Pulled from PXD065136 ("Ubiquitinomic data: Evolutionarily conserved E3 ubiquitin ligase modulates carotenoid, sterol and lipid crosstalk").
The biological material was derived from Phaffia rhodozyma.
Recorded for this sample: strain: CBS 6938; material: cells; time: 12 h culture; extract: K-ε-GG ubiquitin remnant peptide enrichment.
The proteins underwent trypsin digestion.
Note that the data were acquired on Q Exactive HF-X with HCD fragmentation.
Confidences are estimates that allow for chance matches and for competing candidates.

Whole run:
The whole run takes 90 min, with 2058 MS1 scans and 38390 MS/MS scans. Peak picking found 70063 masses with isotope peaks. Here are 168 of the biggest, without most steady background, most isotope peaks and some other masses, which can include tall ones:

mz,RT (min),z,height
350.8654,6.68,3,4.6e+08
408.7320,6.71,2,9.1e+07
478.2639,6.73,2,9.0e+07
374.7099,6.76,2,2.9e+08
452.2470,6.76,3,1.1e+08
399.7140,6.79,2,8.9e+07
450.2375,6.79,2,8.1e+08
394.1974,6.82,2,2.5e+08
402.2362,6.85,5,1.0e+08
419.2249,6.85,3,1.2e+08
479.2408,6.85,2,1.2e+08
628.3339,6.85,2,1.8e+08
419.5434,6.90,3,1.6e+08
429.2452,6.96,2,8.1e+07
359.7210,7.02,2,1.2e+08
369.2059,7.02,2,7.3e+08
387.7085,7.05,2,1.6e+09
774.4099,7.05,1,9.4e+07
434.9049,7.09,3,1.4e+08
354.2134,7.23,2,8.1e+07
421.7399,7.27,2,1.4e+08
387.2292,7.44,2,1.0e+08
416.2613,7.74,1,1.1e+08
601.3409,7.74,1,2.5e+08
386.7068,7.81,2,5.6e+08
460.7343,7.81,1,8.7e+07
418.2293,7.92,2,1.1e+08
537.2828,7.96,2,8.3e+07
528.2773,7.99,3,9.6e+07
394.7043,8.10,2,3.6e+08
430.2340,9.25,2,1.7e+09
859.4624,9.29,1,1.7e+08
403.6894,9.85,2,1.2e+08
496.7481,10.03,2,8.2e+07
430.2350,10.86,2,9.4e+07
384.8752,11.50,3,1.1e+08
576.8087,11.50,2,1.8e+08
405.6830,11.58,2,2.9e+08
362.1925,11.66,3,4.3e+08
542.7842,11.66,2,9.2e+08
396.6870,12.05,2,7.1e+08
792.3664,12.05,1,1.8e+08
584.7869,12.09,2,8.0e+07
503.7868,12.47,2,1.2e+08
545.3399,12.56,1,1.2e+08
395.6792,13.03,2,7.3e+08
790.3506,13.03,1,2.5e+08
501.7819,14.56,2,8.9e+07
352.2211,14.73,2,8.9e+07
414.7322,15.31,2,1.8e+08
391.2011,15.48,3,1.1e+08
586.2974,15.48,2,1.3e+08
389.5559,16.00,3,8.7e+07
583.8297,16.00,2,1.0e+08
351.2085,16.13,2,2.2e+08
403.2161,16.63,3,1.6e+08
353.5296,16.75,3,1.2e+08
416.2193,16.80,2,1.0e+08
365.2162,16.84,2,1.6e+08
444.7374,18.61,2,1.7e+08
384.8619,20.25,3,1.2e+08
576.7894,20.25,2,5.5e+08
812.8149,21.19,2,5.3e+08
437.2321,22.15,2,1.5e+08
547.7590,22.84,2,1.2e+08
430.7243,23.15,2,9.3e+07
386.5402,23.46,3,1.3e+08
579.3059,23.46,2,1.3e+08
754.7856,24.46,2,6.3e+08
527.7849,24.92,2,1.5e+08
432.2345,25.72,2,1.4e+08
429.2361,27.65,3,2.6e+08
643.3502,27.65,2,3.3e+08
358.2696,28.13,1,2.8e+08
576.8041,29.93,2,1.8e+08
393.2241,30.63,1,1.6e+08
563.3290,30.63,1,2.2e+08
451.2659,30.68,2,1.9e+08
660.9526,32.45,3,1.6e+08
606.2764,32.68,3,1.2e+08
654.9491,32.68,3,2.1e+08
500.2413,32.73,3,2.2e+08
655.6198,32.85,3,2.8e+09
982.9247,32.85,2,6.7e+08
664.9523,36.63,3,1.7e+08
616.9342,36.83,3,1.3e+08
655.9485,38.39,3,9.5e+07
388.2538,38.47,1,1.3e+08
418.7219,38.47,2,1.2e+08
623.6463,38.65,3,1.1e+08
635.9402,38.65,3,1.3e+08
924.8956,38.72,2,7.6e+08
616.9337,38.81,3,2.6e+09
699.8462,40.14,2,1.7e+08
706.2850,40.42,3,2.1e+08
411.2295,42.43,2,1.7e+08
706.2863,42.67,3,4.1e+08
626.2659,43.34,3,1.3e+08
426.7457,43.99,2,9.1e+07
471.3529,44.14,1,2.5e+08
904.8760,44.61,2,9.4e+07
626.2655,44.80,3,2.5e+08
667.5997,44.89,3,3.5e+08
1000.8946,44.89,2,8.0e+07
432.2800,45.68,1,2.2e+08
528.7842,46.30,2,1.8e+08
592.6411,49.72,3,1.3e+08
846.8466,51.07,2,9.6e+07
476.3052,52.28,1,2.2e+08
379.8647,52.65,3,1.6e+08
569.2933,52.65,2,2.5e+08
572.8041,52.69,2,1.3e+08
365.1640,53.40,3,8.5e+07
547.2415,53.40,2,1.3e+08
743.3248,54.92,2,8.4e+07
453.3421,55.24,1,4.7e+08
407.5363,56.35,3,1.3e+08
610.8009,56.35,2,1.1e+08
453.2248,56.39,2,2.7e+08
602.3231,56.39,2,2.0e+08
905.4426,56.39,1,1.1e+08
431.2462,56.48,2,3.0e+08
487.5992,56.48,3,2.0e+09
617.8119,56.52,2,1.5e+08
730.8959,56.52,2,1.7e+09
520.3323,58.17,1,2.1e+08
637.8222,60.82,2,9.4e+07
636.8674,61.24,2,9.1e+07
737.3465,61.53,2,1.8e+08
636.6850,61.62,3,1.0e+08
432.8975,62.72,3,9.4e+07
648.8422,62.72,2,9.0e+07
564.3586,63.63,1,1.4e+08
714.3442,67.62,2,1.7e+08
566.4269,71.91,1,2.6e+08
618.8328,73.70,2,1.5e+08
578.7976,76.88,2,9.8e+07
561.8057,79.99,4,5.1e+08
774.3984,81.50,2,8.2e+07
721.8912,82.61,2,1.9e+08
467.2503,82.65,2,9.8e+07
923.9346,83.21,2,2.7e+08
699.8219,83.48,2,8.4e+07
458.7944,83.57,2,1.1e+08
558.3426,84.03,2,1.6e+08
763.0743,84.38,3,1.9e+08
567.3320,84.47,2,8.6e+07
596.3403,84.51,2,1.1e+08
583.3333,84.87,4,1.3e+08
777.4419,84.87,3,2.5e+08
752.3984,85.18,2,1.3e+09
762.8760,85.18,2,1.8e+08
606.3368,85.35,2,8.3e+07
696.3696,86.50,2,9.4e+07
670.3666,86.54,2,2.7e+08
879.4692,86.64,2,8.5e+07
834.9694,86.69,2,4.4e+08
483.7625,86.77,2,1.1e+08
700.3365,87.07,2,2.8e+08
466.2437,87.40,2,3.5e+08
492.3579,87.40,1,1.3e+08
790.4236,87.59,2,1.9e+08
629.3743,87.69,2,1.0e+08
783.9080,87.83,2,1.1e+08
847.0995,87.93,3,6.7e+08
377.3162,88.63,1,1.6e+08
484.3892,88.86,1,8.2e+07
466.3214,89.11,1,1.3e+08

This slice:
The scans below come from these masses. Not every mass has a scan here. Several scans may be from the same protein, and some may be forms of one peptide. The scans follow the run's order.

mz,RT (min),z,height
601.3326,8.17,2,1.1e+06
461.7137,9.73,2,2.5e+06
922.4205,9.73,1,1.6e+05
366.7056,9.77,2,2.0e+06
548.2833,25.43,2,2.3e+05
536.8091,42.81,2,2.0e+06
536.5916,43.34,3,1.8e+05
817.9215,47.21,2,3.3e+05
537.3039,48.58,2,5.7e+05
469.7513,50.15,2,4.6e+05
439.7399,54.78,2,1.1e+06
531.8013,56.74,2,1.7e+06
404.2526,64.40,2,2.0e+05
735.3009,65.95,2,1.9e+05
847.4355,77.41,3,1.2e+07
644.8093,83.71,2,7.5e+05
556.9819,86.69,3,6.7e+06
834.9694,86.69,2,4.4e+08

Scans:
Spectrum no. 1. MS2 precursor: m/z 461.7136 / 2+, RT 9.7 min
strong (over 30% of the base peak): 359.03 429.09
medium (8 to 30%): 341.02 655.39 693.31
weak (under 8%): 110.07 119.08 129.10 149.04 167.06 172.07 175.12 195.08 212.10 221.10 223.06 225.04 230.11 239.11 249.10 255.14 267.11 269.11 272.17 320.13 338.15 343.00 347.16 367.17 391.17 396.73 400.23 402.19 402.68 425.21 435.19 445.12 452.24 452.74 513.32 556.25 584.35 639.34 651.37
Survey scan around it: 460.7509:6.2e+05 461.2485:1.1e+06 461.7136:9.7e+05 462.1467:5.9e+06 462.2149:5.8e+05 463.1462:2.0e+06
Fragment assignments: imm. H at 110.07, y1 at 175.12, b2-H2O at 212.10, b2 at 230.11, y5^2+ at 347.16, b3 at 367.17, y6-H2O^2+ at 402.19, y6-NH3^2+ at 402.68, y3 at 425.21, y4 at 556.25, y5 at 693.31
Ranking:
1. TQHMSYR - highly likely, 95%
From: Tetratricopeptide repeat-containing domain (A0A0F7SHS3, Phaffia rhodozyma)
Looks chimeric with: EHAALQPR/2 at m/z 461.25, with b2 at 267.11, y2 at 272.17, b3 at 338.15, y3 at 400.23, y4 at 513.32, y5 at 584.35, y6 at 655.39

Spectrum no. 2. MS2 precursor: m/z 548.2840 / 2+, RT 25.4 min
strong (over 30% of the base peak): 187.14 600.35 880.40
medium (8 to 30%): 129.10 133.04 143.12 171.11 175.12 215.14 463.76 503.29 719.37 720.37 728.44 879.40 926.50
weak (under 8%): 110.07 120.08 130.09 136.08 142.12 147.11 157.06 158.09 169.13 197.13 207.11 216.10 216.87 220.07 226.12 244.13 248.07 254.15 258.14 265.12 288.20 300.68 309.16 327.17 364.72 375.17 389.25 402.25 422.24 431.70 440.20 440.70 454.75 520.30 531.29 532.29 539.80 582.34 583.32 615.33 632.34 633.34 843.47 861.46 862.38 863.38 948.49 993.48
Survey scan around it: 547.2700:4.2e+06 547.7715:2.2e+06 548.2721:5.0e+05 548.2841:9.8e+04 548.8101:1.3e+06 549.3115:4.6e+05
Fragment assignments: imm. F at 120.08, y1-H2O at 129.10, y1-NH3 at 130.09, y1 at 147.11, a2 at 207.11, y2-NH3 at 258.14, b5-H2O^2+ at 309.16, y4 at 532.29, y6 at 861.46, y7 at 948.49
Ranking:
1. FSSK[GG]AWQK - more likely than not, 70%
From: Tetratricopeptide repeat-containing domain (A0A0F7SHS3, Phaffia rhodozyma), if the peptide is right
Looks chimeric with: TIC[Carbamidomethyl]SENTLR/2 at m/z 547.27, with y1 at 175.12, b2 at 215.14, y2 at 288.20, b3 at 375.17, y3 at 389.25, y4 at 503.29, y5 at 632.34, y6 at 719.37, y7 at 879.40

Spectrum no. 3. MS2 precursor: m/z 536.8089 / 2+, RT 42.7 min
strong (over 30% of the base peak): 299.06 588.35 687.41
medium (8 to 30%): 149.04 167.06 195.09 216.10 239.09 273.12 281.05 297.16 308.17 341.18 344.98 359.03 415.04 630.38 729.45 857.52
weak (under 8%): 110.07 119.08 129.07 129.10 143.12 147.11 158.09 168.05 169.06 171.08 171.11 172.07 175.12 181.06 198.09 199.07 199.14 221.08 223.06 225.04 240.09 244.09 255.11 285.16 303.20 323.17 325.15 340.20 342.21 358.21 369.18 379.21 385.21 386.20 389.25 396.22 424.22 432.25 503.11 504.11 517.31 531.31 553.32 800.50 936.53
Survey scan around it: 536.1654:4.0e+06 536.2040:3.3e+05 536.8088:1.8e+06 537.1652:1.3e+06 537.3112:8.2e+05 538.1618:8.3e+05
Fragment assignments: y1-NH3 at 158.09, y1 at 175.12, b2-H2O at 198.09, b2-NH3 at 199.07, b2 at 216.10, b3-H2O at 255.11, b3 at 273.12, internal NGL at 285.16, a4 at 358.21, b4-NH3 at 369.18, b4 at 386.20, y3 at 389.25, y4 at 517.31, y5 at 588.35, y6 at 687.41, y7 at 800.50, y8 at 857.52
Ranking:
1. TNGLVAQTLR - almost certain, 99%
From: Uncharacterized conserved protein (A0A0F7SEN9, Phaffia rhodozyma)

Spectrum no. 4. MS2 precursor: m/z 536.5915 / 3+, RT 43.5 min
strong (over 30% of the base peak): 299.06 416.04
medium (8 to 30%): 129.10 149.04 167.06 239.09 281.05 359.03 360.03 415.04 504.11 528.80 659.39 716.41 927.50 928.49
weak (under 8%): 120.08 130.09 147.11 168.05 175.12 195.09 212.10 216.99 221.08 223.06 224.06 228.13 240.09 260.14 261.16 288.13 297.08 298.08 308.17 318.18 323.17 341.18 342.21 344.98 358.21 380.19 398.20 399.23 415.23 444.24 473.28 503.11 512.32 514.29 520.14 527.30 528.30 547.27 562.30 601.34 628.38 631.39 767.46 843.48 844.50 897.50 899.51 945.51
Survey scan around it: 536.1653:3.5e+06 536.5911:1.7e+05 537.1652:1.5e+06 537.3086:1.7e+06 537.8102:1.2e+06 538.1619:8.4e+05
Fragment assignments: imm. F at 120.08, y1 at 175.12, y3-NH3 at 342.21, y4-NH3 at 399.23, y5 at 473.28, y6-NH3 at 527.30, y7 at 601.34, y8 at 843.48
Ranking:
1. MGGEDFQK[GG]GAGGLAR - more likely than not, 80%
From: RING-type E3 ubiquitin transferase (A0A0F7SMH7, Phaffia rhodozyma), if the peptide is right

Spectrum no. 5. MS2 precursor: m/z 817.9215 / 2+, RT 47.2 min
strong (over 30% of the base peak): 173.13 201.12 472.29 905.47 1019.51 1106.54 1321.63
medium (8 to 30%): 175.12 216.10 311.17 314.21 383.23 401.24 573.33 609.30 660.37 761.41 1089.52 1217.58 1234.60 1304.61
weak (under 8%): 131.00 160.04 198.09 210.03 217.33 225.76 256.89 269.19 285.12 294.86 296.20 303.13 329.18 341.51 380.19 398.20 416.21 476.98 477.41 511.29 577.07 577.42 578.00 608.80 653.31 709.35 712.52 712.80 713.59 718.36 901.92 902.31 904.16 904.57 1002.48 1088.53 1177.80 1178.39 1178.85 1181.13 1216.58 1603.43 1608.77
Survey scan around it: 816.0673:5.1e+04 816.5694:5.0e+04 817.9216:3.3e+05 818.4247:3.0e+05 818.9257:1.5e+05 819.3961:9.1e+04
Fragment assignments: a2 at 173.13, y1 at 175.12, internal SQ-H2O at 198.09, b2 at 201.12, internal SQ at 216.10, internal SQS-H2O at 285.12, b3-H2O at 296.20, internal SQS at 303.13, internal LSQ-H2O at 311.17, b3 at 314.21, internal LSQ at 329.18, b4-H2O at 383.23, b4 at 401.24, internal LSQS at 416.21, y4 at 472.29, b5-H2O at 511.29, y5 at 573.33, y12-H2O^2+ at 608.80, y12-NH3^2+ at 609.30, y6 at 660.37, y14-NH3^2+ at 709.35, y7 at 761.41, y9 at 905.47, y10-NH3 at 1002.48, y10 at 1019.51, y11-H2O at 1088.53, y11-NH3 at 1089.52, y11 at 1106.54, y12-H2O at 1216.58, y12-NH3 at 1217.58, y12 at 1234.60, y13-NH3 at 1304.61, y13 at 1321.63
Ranking:
1. SLLSQSNSGTSTPTVR - almost certain, 99%
From: Paf1/RNA polymerase II complex, RTF1 component (Involved in regulation of TATA box-binding protein) (A0A0F7SR64, Phaffia rhodozyma)

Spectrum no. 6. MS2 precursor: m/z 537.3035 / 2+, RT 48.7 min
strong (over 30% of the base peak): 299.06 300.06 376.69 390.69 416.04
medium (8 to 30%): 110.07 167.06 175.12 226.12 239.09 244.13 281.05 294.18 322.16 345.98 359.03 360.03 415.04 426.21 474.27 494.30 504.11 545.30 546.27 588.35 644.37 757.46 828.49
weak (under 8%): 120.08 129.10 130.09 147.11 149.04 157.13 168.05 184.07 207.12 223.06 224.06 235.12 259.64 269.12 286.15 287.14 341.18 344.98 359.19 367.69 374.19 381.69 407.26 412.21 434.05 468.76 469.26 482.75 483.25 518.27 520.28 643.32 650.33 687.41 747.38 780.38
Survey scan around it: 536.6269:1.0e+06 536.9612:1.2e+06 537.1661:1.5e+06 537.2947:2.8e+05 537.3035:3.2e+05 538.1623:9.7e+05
Fragment assignments: none
Ranking: none found

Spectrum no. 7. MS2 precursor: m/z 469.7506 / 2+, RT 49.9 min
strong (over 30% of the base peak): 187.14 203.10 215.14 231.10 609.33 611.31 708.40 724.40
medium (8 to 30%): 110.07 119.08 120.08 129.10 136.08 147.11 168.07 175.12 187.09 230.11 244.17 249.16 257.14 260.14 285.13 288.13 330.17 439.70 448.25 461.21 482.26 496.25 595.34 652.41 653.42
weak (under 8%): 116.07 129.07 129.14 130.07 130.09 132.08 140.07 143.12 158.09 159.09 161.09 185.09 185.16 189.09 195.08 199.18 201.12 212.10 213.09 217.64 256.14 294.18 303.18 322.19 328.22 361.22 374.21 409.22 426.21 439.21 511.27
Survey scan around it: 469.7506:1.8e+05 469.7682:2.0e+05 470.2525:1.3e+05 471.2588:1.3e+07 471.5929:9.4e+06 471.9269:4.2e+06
Fragment assignments: imm. F at 120.08, y1-NH3 at 158.09, y1 at 175.12, a2 at 203.10, b2-H2O at 213.09, b2 at 231.10, y2 at 322.19, b3 at 330.17, y3 at 409.22, y4 at 496.25, y5 at 609.33, y6 at 708.40
Ranking:
1. TEVLSSFR - almost certain, 99%
From: Tetratricopeptide repeat-containing domain (A0A0F7SHS3, Phaffia rhodozyma)
Looks chimeric with: TLLYSVSR/2 at m/z 469.77, with b2 at 215.14, b3 at 328.22, y3 at 361.22, y4 at 448.25, y5 at 611.31, y6 at 724.40

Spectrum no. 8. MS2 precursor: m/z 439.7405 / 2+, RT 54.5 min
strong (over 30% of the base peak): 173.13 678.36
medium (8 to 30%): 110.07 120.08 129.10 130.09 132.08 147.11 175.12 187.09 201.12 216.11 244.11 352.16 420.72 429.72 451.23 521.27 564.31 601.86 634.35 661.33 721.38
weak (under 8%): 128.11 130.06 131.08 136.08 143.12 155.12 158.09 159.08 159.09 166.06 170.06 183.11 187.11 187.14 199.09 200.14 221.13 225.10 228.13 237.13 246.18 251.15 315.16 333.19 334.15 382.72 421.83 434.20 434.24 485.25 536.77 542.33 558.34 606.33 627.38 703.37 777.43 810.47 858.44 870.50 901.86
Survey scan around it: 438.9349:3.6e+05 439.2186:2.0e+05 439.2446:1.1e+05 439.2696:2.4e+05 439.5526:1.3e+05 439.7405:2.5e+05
Fragment assignments: imm. F at 120.08, y1-NH3 at 158.09, a2 at 173.13, y1 at 175.12, b2-H2O at 183.11, internal NL-CO at 200.14, b2 at 201.12, internal NL at 228.13, b3 at 315.16, y3-NH3 at 434.20, y3 at 451.23, y4 at 564.31, y5-NH3 at 661.33, y5 at 678.36, y6 at 777.43
Ranking:
1. TVNLFER - almost certain, 99%
From: Tetratricopeptide repeat-containing domain (A0A0F7SHS3, Phaffia rhodozyma)

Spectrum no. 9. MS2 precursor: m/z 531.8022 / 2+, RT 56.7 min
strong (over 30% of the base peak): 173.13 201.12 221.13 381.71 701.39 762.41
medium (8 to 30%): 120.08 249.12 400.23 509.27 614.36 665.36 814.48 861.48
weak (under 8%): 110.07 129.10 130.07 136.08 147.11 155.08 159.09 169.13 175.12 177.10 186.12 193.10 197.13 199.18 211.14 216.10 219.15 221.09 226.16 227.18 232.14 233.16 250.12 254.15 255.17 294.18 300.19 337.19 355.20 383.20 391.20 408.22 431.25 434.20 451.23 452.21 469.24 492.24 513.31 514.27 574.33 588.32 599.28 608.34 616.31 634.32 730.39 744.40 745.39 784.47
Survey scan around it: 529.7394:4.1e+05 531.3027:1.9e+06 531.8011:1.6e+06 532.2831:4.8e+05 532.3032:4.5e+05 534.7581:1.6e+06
Fragment assignments: imm. F at 120.08, y1 at 175.12, a2 at 221.13, b2 at 249.12, y3-NH3 at 383.20, y3 at 400.23, y4 at 513.31, y5 at 614.36, y6 at 701.39, y7 at 814.48
Ranking:
1. TFISTLPQR - almost certain, 99%
From: RING-type E3 ubiquitin transferase (A0A0F7SMH7, Phaffia rhodozyma)

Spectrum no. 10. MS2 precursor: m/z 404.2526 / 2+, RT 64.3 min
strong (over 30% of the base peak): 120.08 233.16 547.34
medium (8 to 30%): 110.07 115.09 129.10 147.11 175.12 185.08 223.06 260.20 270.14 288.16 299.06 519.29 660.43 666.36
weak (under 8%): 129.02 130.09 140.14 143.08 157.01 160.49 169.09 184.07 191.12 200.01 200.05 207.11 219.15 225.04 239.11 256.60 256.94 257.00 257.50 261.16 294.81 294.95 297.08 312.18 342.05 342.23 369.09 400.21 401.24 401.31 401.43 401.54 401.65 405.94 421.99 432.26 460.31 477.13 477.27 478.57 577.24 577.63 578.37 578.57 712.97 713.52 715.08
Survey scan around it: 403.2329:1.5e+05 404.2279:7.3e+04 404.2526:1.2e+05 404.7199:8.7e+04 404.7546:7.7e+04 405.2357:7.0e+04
Fragment assignments: imm. F at 120.08, y1-H2O at 129.10, y1-NH3 at 130.09, y1 at 147.11, a2 at 233.16, y2 at 260.20, b2 at 261.16, internal ISS-H2O at 270.14, internal ISS at 288.16, internal ISSL at 401.24, y4 at 460.31, y5 at 547.34, y6 at 660.43
Ranking:
1. FISSLLK - almost certain, 99%
From: WD repeat protein WDR4 (A0A0F7SND9, Phaffia rhodozyma)

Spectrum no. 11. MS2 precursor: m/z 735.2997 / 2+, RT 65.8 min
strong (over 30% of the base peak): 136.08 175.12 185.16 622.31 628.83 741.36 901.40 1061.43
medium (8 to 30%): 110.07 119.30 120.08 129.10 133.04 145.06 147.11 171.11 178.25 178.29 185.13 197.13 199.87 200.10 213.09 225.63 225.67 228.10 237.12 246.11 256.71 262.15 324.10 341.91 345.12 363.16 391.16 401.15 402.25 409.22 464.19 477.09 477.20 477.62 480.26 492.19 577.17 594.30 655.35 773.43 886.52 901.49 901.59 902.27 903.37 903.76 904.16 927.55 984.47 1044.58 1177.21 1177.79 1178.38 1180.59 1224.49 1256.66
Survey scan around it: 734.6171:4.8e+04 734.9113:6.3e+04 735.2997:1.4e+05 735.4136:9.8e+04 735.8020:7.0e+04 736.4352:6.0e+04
Fragment assignments: imm. F at 120.08, imm. C(cam) at 133.04, imm. Y at 136.08, b2 at 145.06, y1 at 175.12, b3-H2O at 228.10, b3 at 246.11, y2 at 262.15, b4-H2O at 391.16, y3 at 409.22, y4 at 480.26, y5 at 594.30, y6 at 741.36, y7 at 901.40, y8 at 1061.43, y9 at 1224.49
Ranking:
1. SGTYC[Carbamidomethyl]C[Carbamidomethyl]FNAFSR - almost certain, 99%
From: Tetratricopeptide repeat-containing domain (A0A0F7SHS3, Phaffia rhodozyma)

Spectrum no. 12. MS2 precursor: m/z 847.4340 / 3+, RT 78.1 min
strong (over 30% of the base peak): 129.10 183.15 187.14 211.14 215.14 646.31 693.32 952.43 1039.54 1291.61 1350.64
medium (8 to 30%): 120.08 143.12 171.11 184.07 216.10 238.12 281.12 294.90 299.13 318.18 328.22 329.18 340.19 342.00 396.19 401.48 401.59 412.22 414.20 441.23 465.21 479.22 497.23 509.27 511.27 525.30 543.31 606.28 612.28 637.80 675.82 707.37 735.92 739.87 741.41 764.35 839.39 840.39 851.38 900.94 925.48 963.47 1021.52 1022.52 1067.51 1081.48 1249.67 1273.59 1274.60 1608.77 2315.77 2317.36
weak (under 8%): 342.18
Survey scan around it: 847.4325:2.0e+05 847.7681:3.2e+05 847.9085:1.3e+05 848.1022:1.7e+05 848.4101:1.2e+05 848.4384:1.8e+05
Fragment assignments: y1-H2O at 129.10, internal PL-CO at 183.15, a2 at 187.14, internal PL at 211.14, b2 at 215.14, internal SQ at 216.10, internal PSN-H2O at 281.12, internal PSN at 299.13, y3 at 318.18, b3 at 328.22, internal LSQ at 329.18, internal PLE at 340.19, internal PSNP at 396.19, internal SNPL at 412.22, internal SQPT at 414.20, internal PLET at 441.23, internal PTPSN at 497.23, internal PSNPL at 509.27, b5-H2O at 525.30, b5 at 543.31, y6 at 606.28, y13-NH3^2+ at 637.80, y13^2+ at 646.31, y7 at 693.32, b7 at 741.41, y8 at 764.35, y9 at 851.38, y10 at 952.43, b10-H2O at 1021.52, b10-NH3 at 1022.52, b10 at 1039.54, y11 at 1081.48, b12 at 1249.67, y13-H2O at 1273.59, y13 at 1291.61
Ranking:
1. TILSQPTPSNPLPLETSASSSNNGK - almost certain, 99%
From: WD repeat protein WDR4 (A0A0F7SND9, Phaffia rhodozyma)

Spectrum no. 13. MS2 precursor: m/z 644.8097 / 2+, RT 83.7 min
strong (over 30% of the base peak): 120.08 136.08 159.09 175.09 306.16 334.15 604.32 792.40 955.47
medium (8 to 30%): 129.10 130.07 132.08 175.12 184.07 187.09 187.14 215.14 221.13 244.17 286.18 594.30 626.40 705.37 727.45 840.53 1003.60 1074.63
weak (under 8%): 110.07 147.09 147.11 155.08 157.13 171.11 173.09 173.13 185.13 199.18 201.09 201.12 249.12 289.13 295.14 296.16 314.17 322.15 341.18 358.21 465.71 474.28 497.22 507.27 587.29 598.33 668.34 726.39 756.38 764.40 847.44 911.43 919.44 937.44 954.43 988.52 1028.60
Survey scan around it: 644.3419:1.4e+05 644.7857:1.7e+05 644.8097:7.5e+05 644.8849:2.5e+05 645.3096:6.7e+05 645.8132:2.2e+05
Fragment assignments: imm. F at 120.08, imm. Y at 136.08, imm. W at 159.09, y1 at 175.12, a2 at 306.16, b2 at 334.15, b3 at 497.22, y4 at 507.27, y5-NH3 at 587.29, y5 at 604.32, y6 at 705.37, y7 at 792.40, y8-H2O at 937.44, y8 at 955.47
Ranking:
1. FWYSTPFANR - almost certain, 99%
From: Uncharacterized conserved protein (A0A0F7SEN9, Phaffia rhodozyma)

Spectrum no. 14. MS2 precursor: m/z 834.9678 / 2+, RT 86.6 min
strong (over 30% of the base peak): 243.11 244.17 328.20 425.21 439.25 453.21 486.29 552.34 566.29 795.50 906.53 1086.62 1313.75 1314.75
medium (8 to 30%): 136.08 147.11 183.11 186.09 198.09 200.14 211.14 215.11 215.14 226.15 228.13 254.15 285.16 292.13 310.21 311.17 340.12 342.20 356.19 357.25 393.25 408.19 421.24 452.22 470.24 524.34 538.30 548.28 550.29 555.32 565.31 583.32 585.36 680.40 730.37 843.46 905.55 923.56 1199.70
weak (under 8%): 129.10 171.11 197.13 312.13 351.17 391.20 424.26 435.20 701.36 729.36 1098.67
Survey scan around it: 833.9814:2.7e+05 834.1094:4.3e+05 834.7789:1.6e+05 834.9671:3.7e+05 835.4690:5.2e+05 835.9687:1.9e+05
Fragment assignments: y1-H2O at 129.10, imm. Y at 136.08, y1 at 147.11, internal GL at 171.11, b3 at 186.09, internal LN-CO at 200.14, internal PL at 211.14, a4 at 215.11, y2-H2O at 226.15, internal LN at 228.13, b4 at 243.11, y2 at 244.17, internal GLN at 285.16, internal YQ at 292.13, internal PLV at 310.21, a5 at 328.20, internal LVE at 342.20, b5 at 356.19, y3 at 357.25, internal NLY at 391.20, internal PLVE at 439.25, b6-H2O at 452.22, b6-NH3 at 453.21, b6 at 470.24, y4 at 486.29, internal PLVEL at 552.34, a7 at 555.32, b7-H2O at 565.31, b7-NH3 at 566.29, b7 at 583.32, y5 at 585.36, b8-NH3 at 729.36, y7 at 795.50, y8-H2O at 905.55, y8-NH3 at 906.53, y8 at 923.56, y9 at 1086.62, y10 at 1199.70, y11 at 1313.75, y11 iso1 at 1314.75
Ranking:
1. GGAGLNLYQPLVELPK - almost certain, 99%
From: WD repeat protein WDR4 (A0A0F7SND9, Phaffia rhodozyma)

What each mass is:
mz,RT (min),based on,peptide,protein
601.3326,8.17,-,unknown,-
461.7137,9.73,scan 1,TQHMSYR,Tetratricopeptide repeat-containing domain (A0A0F7SHS3)
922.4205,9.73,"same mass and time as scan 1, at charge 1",TQHMSYR,Tetratricopeptide repeat-containing domain (A0A0F7SHS3)
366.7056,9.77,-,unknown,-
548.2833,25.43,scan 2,FSSK[GG]AWQK (uncertain),"Tetratricopeptide repeat-containing domain (A0A0F7SHS3), if the peptide is right"
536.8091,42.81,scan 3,TNGLVAQTLR,Uncharacterized conserved protein (A0A0F7SEN9)
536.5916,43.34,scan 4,MGGEDFQK[GG]GAGGLAR (uncertain),"RING-type E3 ubiquitin transferase (A0A0F7SMH7), if the peptide is right"
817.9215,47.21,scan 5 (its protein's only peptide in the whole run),SLLSQSNSGTSTPTVR,"Paf1/RNA polymerase II complex, RTF1 component (Involved in regulation of TATA box-binding protein) (A0A0F7SR64) (rests on one peptide)"
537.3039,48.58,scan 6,unknown,-
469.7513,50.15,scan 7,TEVLSSFR,Tetratricopeptide repeat-containing domain (A0A0F7SHS3)
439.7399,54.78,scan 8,TVNLFER,Tetratricopeptide repeat-containing domain (A0A0F7SHS3)
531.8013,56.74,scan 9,TFISTLPQR,RING-type E3 ubiquitin transferase (A0A0F7SMH7)
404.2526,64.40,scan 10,FISSLLK,WD repeat protein WDR4 (A0A0F7SND9)
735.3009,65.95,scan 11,SGTYC[Carbamidomethyl]C[Carbamidomethyl]FNAFSR,Tetratricopeptide repeat-containing domain (A0A0F7SHS3)
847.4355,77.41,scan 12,TILSQPTPSNPLPLETSASSSNNGK,WD repeat protein WDR4 (A0A0F7SND9)
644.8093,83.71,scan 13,FWYSTPFANR,Uncharacterized conserved protein (A0A0F7SEN9)
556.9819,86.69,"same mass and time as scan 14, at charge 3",GGAGLNLYQPLVELPK,WD repeat protein WDR4 (A0A0F7SND9)
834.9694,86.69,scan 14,GGAGLNLYQPLVELPK,WD repeat protein WDR4 (A0A0F7SND9)

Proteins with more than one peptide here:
- Scans 1, 7, 8 and 11: 4 peptides of Tetratricopeptide repeat-containing domain (A0A0F7SHS3, Phaffia rhodozyma). These scans cover residues 24-31, 98-109, 228-234 and 635-641 of its 770 residues. Scan 2 may belong here too.
- Scans 3 and 13: 2 peptides of Uncharacterized conserved protein (A0A0F7SEN9, Phaffia rhodozyma). These scans cover residues 83-92 and 204-213 of its 288 residues.
- Scans 10, 12 and 14: 3 peptides of WD repeat protein WDR4 (A0A0F7SND9, Phaffia rhodozyma). These scans cover residues 201-207, 368-392 and 402-417 of its 513 residues.